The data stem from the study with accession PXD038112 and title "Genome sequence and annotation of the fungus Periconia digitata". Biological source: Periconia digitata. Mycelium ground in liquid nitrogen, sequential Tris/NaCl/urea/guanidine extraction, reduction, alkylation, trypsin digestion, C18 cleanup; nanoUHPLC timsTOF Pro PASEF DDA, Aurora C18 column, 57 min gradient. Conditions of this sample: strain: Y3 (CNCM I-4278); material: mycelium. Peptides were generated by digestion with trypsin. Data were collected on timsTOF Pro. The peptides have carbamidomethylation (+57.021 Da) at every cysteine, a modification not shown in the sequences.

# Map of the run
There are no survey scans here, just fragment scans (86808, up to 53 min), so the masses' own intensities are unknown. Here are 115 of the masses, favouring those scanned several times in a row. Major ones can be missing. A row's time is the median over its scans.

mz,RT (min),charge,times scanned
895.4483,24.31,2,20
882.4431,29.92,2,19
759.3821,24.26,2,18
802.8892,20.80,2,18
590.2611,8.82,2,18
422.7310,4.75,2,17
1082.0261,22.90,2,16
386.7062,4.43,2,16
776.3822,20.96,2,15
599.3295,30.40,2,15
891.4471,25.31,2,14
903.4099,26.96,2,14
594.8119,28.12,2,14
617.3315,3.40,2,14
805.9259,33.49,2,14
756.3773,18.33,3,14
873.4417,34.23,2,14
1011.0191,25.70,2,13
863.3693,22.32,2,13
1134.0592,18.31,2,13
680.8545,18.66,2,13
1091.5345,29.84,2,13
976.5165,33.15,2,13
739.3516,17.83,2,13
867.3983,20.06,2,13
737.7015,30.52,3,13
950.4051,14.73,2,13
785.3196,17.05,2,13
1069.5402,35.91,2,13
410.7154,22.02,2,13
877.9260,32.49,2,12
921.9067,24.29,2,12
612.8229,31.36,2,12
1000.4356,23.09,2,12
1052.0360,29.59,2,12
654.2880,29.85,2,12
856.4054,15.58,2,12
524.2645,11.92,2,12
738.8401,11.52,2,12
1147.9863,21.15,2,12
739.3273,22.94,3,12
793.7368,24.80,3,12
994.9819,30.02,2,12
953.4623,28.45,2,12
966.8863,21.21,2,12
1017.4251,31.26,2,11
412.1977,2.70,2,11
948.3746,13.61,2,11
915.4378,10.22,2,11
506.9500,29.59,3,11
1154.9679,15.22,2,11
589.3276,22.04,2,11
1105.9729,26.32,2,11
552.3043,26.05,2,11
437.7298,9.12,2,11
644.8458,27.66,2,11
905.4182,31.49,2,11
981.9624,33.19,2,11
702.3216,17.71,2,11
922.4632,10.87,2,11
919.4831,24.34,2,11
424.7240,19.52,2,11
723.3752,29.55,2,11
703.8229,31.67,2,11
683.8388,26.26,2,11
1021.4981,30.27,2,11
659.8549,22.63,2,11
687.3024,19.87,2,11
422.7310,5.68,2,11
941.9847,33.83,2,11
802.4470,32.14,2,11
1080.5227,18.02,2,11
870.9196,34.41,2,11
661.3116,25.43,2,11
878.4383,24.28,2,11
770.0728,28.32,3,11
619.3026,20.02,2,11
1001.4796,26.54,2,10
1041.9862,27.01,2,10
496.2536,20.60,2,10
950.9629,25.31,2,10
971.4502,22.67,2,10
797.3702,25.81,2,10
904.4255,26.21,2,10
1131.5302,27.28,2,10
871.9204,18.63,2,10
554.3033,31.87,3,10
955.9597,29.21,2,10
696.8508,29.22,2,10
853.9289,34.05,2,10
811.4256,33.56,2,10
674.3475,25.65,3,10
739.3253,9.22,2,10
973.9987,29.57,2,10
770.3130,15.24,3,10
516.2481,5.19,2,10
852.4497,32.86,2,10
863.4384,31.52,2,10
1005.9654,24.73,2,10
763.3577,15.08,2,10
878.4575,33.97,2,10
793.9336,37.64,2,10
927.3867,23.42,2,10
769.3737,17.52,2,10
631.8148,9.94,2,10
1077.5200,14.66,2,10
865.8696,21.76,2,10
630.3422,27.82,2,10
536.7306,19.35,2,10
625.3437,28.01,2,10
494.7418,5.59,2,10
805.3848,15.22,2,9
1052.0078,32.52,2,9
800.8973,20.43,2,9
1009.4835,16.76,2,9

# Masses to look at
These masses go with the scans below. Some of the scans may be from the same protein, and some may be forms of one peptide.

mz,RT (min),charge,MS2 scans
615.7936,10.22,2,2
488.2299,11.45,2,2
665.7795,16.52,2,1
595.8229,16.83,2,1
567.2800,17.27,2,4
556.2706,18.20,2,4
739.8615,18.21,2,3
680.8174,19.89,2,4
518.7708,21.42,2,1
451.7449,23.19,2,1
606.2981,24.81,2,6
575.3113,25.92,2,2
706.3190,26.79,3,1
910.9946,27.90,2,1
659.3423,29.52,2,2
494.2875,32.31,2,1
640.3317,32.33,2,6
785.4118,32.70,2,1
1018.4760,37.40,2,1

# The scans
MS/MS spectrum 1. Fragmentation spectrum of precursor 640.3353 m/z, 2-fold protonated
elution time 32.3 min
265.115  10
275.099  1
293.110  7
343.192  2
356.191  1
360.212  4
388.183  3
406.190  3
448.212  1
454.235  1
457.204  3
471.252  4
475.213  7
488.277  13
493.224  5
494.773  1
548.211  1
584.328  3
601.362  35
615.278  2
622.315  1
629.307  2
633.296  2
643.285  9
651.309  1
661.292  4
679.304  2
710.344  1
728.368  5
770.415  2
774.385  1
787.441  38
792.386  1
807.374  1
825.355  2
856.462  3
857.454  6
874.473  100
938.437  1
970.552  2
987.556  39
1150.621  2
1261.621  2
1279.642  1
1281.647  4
Possible identities:
  EYISWLQNVK (99%)
Annotation:
874.473 y7
987.556 y8
787.441 y6
601.362 y5
488.277 y4
265.115 a2
475.213 b4-H2O
293.110 b2
857.454 y7-NH3
493.224 b4
661.292 b5-H2O
471.252 y4-NH3
406.190 b3
856.462 y7-H2O
584.328 y5-NH3
388.183 b3-H2O
679.304 b5
770.415 y6-NH3
343.192 y3-NH3
1150.621 y9
774.385 b6-H2O
792.386 b6
275.099 b2-H2O
651.309 a5
356.191 LQN internal

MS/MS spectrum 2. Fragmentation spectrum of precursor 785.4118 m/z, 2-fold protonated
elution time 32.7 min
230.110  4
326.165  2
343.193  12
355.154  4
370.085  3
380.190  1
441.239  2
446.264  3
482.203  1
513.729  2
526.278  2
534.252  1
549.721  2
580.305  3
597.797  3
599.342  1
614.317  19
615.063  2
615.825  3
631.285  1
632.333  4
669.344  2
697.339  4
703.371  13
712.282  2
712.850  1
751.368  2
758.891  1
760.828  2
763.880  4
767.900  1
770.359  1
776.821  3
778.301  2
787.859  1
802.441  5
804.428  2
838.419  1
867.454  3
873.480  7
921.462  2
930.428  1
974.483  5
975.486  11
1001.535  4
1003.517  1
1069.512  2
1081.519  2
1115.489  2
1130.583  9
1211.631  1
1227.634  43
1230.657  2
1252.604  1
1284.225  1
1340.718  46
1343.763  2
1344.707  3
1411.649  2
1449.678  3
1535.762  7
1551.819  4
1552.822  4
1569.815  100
Possible identities:
  TQLPEQAVAEGWLK (99%)
Annotation:
1569.815 parent
1340.718 y12
1227.634 y11
614.317 y11(2+)
703.371 y6
343.193 b3
1130.583 y10
873.480 y8
802.441 y7
230.110 b2
697.339 b6
1001.535 y9
632.333 y5
867.454 b8
751.368 b7-NH3
326.165 b3-NH3
921.462 b9-NH3

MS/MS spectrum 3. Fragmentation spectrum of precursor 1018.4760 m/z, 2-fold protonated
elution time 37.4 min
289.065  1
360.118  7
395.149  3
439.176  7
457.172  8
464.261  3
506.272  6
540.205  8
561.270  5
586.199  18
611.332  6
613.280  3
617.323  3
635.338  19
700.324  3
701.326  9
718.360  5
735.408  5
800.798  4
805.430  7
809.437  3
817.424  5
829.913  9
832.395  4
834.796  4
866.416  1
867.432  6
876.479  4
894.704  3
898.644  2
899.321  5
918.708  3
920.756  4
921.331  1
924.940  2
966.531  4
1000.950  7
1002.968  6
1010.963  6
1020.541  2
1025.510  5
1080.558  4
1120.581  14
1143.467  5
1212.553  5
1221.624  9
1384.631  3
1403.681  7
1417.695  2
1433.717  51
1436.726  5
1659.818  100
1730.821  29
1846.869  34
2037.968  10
Possible identities: none found

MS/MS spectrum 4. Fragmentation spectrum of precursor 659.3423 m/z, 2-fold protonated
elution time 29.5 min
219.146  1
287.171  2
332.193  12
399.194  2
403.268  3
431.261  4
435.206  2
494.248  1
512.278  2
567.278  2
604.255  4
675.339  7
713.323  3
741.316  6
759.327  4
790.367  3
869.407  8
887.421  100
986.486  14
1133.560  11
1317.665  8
Possible identities:
  ALFVPDYIDHK (99%)
Annotation:
887.421 y7
986.486 y8
332.193 b3
1133.560 y9
869.407 y7-H2O
1317.665 parent
675.339 y5
741.316 PDYIDH internal
604.255 PDYID internal
431.261 b4
403.268 a4
790.367 y6
512.278 y4
567.278 y9(2+)
399.194 y3
435.206 y7-H2O(2+)

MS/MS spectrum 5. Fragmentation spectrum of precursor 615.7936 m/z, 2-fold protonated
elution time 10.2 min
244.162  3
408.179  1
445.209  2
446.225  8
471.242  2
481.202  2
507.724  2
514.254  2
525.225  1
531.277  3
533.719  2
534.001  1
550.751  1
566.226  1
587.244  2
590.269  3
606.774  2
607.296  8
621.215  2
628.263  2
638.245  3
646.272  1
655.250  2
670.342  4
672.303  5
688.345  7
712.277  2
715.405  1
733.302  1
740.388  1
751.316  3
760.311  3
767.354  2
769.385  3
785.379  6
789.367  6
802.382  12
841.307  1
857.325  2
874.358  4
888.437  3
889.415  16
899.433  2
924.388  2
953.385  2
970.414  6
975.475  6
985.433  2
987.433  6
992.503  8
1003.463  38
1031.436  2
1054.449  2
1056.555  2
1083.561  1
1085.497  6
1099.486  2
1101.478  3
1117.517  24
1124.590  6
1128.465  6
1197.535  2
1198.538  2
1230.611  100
Possible identities:
  INNSNELSDPK (99%)
Annotation:
1003.463 y9
1117.517 y10
889.415 y8
802.382 y7
446.225 y4
607.296 parent-NH3(2+)
688.345 y6
970.414 b9-NH3
785.379 b7
987.433 b9
672.303 b6
670.342 y6-H2O
244.162 y2
767.354 b7-H2O
445.209 y8(2+)
985.433 y9-H2O
1099.486 y10-H2O
550.751 y10-NH3(2+)

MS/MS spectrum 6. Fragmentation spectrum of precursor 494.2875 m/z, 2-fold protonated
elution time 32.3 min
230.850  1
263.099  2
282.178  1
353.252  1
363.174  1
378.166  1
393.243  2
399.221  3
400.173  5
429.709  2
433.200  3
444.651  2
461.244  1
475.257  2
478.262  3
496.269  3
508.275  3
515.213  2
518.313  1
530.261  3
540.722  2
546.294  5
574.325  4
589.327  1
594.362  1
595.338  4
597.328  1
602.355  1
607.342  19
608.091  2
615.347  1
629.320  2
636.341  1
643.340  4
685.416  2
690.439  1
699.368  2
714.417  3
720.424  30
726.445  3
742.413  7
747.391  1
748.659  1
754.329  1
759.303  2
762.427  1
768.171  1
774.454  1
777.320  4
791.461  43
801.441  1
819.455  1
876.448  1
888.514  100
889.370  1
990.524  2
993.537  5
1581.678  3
Possible identities:
  VPAIVDFVK (90%)
Annotation:
888.514 y8
791.461 y7
720.424 y6
607.342 y5
742.413 b7
643.340 PAIVDF internal
595.338 b6
508.275 y4
714.417 a7
399.221 AIVD internal
393.243 y3
263.099 DF internal
282.178 PAI internal
589.327 y5-H2O

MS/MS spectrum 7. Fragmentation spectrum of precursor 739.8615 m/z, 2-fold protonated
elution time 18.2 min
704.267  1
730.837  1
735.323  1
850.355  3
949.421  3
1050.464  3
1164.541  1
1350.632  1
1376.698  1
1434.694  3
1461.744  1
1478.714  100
Possible identities:
  KDDSEESVSLLEK (60%)
Annotation:
1478.714 parent
1350.632 y12
704.267 b6

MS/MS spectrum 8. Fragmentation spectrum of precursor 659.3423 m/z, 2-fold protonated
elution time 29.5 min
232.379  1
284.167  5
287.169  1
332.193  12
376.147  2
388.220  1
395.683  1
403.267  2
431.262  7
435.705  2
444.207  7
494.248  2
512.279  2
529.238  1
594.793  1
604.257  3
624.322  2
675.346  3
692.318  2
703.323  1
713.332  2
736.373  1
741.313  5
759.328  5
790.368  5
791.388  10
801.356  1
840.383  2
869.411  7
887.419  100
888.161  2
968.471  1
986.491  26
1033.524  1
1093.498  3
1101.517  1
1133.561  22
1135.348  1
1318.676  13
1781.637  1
Same precursor as scan 4 and at about the same time. Shared peaks include scan 4's b3, b4, y4, y5, y6, y7, y8 and y9.
Possible identities:
  ALFVPDYIDHK (99%)
Annotation:
887.419 y7
986.491 y8
1133.561 y9
332.193 b3
869.411 y7-H2O
431.262 b4
444.207 y7(2+)
741.313 PDYIDH internal
284.167 y2
790.368 y6
604.257 PDYID internal
675.346 y5
512.279 y4
403.267 a4
376.147 PDY internal
435.705 y7-NH3(2+)
968.471 y8-H2O
395.683 y6(2+)
529.238 YIDH internal

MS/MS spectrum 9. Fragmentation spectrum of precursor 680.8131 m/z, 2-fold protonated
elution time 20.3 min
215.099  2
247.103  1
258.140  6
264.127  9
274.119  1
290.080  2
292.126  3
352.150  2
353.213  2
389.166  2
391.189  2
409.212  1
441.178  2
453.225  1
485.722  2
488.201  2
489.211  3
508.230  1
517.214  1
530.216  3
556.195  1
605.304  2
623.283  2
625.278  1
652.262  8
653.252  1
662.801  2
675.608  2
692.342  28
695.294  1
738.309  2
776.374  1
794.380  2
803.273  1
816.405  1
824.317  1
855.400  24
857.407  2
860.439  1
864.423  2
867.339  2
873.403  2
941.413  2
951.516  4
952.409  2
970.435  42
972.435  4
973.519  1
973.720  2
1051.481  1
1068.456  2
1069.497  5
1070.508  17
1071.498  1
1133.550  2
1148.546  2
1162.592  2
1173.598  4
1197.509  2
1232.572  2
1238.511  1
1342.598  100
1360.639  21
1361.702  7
Possible identities:
  QYVDYSESLEK (99%)
Annotation:
970.435 y8
692.342 y6
855.400 y7
652.262 b5-NH3
258.140 y2-H2O
1069.497 y9
292.126 b2
1197.509 b10-NH3
1232.572 y10
605.304 y5
952.409 y8-H2O
867.339 b7-H2O
485.722 y8(2+)
738.309 b6-H2O
1068.456 b9-NH3
488.201 b4-H2O
391.189 b3
1051.481 y9-H2O
274.119 b2-H2O

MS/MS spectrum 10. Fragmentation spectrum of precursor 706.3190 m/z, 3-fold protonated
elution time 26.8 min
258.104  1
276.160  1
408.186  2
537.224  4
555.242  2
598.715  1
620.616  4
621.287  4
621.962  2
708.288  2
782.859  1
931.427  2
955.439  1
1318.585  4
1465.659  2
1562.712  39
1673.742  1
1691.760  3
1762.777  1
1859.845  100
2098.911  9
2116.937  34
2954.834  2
Possible identities:
  EQPAEPFGDESHQFIETR (90%)
Annotation:
1859.845 y16
1562.712 y13
2116.937 parent
537.224 b5-H2O
1318.585 y11
620.616 y16(3+)
1691.760 y14
408.186 b4-H2O
1465.659 y12
555.242 b5
1673.742 y14-H2O
1762.777 y15
258.104 b2
276.160 y2

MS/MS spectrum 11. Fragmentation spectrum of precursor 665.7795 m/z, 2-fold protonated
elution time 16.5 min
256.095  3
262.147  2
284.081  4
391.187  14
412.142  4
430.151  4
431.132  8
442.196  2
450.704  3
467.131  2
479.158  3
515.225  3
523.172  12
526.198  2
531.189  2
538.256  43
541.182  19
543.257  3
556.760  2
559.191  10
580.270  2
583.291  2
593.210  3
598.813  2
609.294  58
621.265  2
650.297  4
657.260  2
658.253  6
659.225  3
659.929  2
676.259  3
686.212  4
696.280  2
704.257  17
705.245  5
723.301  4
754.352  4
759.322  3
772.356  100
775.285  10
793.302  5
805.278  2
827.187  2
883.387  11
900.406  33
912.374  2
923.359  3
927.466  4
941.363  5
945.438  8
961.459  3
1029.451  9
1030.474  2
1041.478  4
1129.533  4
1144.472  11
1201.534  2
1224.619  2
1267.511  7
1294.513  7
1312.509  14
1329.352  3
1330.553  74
Possible identities:
  EGDEQYAFESR (99%)
Annotation:
772.356 y6
609.294 y5
538.256 y4
900.406 y7
541.182 b5-H2O
704.257 b6-H2O
391.187 y3
883.387 y7-NH3
1144.472 y9
775.285 b7-H2O
559.191 b5
1029.451 y8
431.132 b4
705.245 b6-NH3
793.302 b7
284.081 b3-H2O
430.151 GDEQ internal
754.352 y6-H2O
450.704 y7(2+)
515.225 y8(2+)
262.147 y2
657.260 parent-NH3(2+)
442.196 y7-NH3(2+)

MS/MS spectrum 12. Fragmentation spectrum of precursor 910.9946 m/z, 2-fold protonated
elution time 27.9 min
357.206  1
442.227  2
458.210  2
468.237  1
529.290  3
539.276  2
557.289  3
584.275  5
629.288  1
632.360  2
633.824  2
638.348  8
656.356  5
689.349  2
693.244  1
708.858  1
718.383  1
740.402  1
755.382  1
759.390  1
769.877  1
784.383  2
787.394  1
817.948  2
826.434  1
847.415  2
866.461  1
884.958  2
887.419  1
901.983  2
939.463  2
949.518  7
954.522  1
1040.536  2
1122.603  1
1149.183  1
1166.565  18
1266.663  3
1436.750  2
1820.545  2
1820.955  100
Possible identities:
  SVLSGDTVILHNINNPK (65%)
Annotation:
949.518 y8
901.983 parent-H2O(2+)
817.948 y15(2+)
1122.603 b11
759.390 b8

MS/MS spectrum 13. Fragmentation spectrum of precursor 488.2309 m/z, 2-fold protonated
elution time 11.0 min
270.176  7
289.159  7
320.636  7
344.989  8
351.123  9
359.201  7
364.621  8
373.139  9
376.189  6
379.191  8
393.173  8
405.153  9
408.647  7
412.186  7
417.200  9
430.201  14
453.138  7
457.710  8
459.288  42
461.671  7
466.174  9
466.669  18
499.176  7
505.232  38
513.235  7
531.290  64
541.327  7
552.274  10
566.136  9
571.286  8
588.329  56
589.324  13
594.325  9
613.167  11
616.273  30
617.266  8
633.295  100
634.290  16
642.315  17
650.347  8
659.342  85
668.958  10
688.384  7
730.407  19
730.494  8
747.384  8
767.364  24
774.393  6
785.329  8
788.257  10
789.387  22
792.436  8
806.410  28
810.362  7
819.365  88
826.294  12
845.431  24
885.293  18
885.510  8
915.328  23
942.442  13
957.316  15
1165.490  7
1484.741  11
Possible identities:
  GVWQESGGR (95%)
Annotation:
633.295 y6
819.365 y7
505.232 y5
289.159 y3
376.189 y4

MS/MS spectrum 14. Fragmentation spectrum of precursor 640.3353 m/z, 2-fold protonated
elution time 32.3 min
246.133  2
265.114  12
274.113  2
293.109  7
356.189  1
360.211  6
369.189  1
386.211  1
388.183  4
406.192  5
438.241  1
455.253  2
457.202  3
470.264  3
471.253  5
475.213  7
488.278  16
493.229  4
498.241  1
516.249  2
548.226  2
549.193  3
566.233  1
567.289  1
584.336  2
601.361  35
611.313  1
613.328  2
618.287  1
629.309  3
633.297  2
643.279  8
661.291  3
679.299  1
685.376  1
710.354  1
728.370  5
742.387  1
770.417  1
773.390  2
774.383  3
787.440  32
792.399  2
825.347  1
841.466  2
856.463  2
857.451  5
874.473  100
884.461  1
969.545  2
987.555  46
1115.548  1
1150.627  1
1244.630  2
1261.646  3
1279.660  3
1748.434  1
The same precursor as scan 1 and at about the same time. Recurring here: that scan's b5, b6, y4, y5, y6, y7, y8 and y9.
Possible identities:
  EYISWLQNVK (99%)
Annotation:
874.473 y7
987.555 y8
601.361 y5
787.440 y6
488.278 y4
265.114 a2
475.213 b4-H2O
293.109 b2
857.451 y7-NH3
406.192 b3
471.253 y4-NH3
493.229 b4
388.183 b3-H2O
774.383 b6-H2O
661.291 b5-H2O
1279.660 parent
856.463 y7-H2O
584.336 y5-NH3
969.545 y8-H2O
792.399 b6
679.299 b5
770.417 y6-NH3
1115.548 b9-H2O
1150.627 y9
567.289 y9-NH3(2+)
356.189 LQN internal

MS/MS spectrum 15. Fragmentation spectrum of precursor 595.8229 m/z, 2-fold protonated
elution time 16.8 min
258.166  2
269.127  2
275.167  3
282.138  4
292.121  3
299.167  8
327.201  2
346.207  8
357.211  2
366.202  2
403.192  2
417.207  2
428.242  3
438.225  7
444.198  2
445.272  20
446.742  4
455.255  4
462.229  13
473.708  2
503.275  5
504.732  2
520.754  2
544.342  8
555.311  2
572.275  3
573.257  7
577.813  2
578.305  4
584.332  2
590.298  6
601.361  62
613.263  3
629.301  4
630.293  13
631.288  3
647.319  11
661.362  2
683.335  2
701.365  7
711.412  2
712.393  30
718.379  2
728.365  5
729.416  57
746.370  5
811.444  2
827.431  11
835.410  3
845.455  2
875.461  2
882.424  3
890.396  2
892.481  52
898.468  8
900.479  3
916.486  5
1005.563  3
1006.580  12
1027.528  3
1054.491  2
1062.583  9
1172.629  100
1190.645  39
Possible identities:
  QGLYQGVVAQK (99%)
Annotation:
601.361 y6
729.416 y7
892.481 y8
1190.645 parent
712.393 y7-NH3
445.272 y4
462.229 b4
630.293 b6-NH3
647.319 b6
827.431 b8-H2O
1062.583 y10
299.167 b3
544.342 y5
346.207 y3
898.468 b9-H2O
573.257 b5-NH3
438.225 y8-NH3(2+)
590.298 b5
916.486 b9
728.365 b7-H2O
746.370 b7
282.138 b3-NH3
446.742 y8(2+)
629.301 b6-H2O
1005.563 y9
428.242 y4-NH3
275.167 y2
572.275 b5-H2O
1027.528 b10-NH3
875.461 y8-NH3
718.379 a7
584.332 y6-NH3
327.201 GVVA internal
845.455 b8

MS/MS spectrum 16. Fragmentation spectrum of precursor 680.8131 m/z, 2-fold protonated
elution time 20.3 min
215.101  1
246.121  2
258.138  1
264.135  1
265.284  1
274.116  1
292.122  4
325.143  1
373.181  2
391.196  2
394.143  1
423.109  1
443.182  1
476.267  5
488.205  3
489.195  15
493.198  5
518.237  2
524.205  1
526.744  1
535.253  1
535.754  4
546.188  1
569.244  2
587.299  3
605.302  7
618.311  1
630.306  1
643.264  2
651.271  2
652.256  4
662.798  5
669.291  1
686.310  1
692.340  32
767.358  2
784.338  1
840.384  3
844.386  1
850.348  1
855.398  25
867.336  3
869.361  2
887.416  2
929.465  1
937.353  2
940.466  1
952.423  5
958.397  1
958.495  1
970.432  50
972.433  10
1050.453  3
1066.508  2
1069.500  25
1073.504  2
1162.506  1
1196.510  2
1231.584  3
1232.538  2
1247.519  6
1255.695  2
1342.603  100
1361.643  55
Same precursor as scan 9 and at about the same time. Shared peaks include scan 9's b2, b3, y5, y6, y7, y8 and y9.
Possible identities:
  QYVDYSESLEK (99%)
Annotation:
970.432 y8
692.340 y6
855.398 y7
1069.500 y9
489.195 b4-NH3
605.302 y5
952.423 y8-H2O
476.267 y4
652.256 b5-NH3
292.122 b2
488.205 b4-H2O
587.299 y5-H2O
867.336 b7-H2O
651.271 b5-H2O
391.196 b3
1196.510 b10-H2O
373.181 b3-H2O
1232.538 y10
264.135 a2
669.291 b5
526.744 y9-NH3(2+)
535.253 y9(2+)
274.116 b2-H2O
215.101 VD internal

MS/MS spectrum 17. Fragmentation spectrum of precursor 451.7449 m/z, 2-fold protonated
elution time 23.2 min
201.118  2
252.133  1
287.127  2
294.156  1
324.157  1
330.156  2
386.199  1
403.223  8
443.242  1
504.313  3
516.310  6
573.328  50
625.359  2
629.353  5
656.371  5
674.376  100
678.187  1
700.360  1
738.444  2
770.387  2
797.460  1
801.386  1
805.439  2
Possible identities:
  DITGIVER (90%)
Annotation:
674.376 y6
573.328 y5
403.223 y3
516.310 y4
656.371 y6-H2O
386.199 y3-NH3
443.242 parent-NH3(2+)

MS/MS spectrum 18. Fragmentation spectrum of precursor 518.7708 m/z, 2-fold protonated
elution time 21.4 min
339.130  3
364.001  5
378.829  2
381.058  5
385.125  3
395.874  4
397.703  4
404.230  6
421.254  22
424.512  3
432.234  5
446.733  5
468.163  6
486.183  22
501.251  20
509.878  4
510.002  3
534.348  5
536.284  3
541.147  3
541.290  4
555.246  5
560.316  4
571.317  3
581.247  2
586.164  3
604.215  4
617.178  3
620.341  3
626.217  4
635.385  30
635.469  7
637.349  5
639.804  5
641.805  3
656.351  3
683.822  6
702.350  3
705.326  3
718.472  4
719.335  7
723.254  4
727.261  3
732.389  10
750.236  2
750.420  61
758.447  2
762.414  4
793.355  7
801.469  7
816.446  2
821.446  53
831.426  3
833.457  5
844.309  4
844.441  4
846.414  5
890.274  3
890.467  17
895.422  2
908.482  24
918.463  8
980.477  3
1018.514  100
Possible identities:
  QSADTLFVR (99%)
Annotation:
750.420 y6
821.446 y7
635.385 y5
908.482 y8
421.254 y3
486.183 b5-NH3
890.467 y8-H2O
404.230 y3-NH3
534.348 y4

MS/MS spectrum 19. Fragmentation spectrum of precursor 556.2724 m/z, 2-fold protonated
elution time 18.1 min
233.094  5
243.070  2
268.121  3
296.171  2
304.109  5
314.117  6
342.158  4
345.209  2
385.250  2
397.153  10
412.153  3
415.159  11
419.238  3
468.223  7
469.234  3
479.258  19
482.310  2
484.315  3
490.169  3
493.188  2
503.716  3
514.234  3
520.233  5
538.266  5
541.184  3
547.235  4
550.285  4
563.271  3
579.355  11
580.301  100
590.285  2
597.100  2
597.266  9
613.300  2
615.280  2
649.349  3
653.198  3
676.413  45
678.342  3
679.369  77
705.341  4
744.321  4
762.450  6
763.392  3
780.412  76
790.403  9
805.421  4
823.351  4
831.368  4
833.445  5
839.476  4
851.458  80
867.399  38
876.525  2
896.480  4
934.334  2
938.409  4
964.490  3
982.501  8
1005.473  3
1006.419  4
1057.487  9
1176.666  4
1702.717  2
Possible identities:
  EMATVTFQGK (99%)
Annotation:
580.301 y5
851.458 y8
679.369 y6
780.412 y7
479.258 y4
415.159 b4-H2O
982.501 y9
314.117 b3-H2O
233.094 a2
833.445 y8-H2O
763.392 y7-NH3
563.271 y5-NH3
964.490 y9-H2O
514.234 b5-H2O
615.280 b6-H2O

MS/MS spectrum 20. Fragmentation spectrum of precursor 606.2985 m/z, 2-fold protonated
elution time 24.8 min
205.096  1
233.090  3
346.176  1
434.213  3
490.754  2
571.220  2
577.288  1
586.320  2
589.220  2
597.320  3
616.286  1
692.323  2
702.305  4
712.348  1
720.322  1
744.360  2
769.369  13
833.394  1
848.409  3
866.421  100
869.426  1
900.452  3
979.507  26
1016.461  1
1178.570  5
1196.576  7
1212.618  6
Possible identities: unassigned

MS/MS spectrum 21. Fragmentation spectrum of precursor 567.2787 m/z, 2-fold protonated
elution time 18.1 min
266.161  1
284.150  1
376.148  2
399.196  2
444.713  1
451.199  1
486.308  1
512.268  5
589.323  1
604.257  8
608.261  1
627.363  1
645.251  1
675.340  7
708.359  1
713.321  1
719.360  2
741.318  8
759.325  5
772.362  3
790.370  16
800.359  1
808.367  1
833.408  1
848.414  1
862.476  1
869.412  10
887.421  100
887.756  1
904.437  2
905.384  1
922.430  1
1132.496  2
Relative to scan 4, this peptide measures about 184.13 Da lighter. Recurring here: that scan's y3, y5, y6 and y7.
Possible identities:
  FVPDYIDHK (99%)
Annotation:
887.421 y7
790.370 y6
869.412 y7-H2O
604.257 PDYID internal
741.318 PDYIDH internal
675.340 y5
772.362 y6-H2O
376.148 PDY internal
399.196 y3
266.161 y2-H2O

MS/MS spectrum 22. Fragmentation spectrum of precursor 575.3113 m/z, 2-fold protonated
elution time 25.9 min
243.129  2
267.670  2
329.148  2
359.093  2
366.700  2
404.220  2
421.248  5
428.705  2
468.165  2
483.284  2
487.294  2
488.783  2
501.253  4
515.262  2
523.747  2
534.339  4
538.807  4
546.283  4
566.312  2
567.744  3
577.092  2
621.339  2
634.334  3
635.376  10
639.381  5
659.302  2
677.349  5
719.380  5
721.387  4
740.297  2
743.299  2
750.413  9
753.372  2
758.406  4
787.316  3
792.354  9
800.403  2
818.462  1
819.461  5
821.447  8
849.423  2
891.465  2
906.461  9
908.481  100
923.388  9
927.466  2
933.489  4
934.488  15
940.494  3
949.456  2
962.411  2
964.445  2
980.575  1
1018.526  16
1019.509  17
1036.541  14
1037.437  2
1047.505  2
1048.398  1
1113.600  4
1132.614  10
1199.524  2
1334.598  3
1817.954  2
Relative to scan 18, the neutral mass is about 113.08 Da heavier. The peaks in common include scan 18's y4, y6, y7 and y8.
Possible identities:
  IQSADTLFVR (99%)
Annotation:
908.481 y8
1019.509 y9-NH3
1018.526 y9-H2O
1036.541 y9
750.413 y6
821.447 y7
534.339 y4
366.700 y6-H2O(2+)
566.312 parent-H2O(2+)
891.465 y8-NH3

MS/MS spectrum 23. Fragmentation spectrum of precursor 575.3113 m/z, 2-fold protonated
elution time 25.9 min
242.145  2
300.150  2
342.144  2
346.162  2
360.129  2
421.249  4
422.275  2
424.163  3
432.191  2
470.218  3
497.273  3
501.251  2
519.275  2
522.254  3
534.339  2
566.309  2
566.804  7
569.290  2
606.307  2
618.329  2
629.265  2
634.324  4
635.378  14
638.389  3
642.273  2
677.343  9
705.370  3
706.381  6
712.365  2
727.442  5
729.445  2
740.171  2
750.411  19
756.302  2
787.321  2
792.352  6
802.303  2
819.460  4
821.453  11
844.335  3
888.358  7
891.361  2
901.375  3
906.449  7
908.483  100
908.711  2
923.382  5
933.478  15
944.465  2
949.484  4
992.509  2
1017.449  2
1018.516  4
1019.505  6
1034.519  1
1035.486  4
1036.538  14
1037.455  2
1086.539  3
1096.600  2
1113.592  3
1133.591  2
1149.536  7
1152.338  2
Same precursor as scan 22 and at about the same time. The peaks in common include that scan's y4, y6, y7, y8 and y9.
Possible identities:
  IQSADTLFVR (99%)
Annotation:
908.483 y8
750.411 y6
635.378 y5
1036.538 y9
821.453 y7
566.804 parent-NH3(2+)
1019.505 y9-NH3
421.249 y3
1018.516 y9-H2O
566.309 parent-H2O(2+)
534.339 y4

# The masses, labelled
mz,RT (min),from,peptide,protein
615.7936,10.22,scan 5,INNSNELSDPK,Probable endonuclease LCL3 (A0A9W4XR30)
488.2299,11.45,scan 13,GVWQESGGR,Probable endonuclease LCL3 (A0A9W4XR30)
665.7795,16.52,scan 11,EGDEQYAFESR,Probable endonuclease LCL3 (A0A9W4XR30)
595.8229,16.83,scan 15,QGLYQGVVAQK,Probable endonuclease LCL3 (A0A9W4XR30)
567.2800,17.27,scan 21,FVPDYIDHK,Mitochondrial glyco protein (A0A9W4XSG3)
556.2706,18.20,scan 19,EMATVTFQGK,Probable endonuclease LCL3 (A0A9W4XR30)
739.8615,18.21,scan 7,KDDSEESVSLLEK (uncertain),"Probable endonuclease LCL3 (A0A9W4XR30), if the peptide is right"
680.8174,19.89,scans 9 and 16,QYVDYSESLEK,Probable endonuclease LCL3 (A0A9W4XR30)
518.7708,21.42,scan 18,QSADTLFVR,Probable endonuclease LCL3 (A0A9W4XR30)
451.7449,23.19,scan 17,DITGIVER,Probable endonuclease LCL3 (A0A9W4XR30)
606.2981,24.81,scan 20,not assigned,-
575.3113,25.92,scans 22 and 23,IQSADTLFVR,Probable endonuclease LCL3 (A0A9W4XR30)
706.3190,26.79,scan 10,EQPAEPFGDESHQFIETR,Probable endonuclease LCL3 (A0A9W4XR30)
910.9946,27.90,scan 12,SVLSGDTVILHNINNPK (uncertain),"Probable endonuclease LCL3 (A0A9W4XR30), if the peptide is right"
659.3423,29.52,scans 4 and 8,ALFVPDYIDHK,Mitochondrial glyco protein (A0A9W4XSG3)
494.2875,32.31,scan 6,VPAIVDFVK,Probable endonuclease LCL3 (A0A9W4XR30)
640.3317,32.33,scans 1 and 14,EYISWLQNVK,Mitochondrial glyco protein (A0A9W4XSG3)
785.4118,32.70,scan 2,TQLPEQAVAEGWLK,Probable endonuclease LCL3 (A0A9W4XR30)
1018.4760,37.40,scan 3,not assigned,-

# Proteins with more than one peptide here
- Scans 1, 4, 8, 14 and 21: 3 peptides of Mitochondrial glyco protein (PDIGIT_LOCUS12127, A0A9W4XSG3). These scans cover residues 289-299 and 303-312 of its 316 residues.
- Scans 2, 5, 6, 9, 10, 11, 13, 15, 16, 17, 18, 19, 22 and 23: 12 peptides of Probable endonuclease LCL3 (PDIGIT_LOCUS14342, A0A9W4XR30). These scans cover residues 44-54, 91-104, 138-157, 167-174, 217-234, 304-314, 328-337, 399-408, 463-473 and 487-495 of its 883 residues. Scans 7 and 12 may belong here too.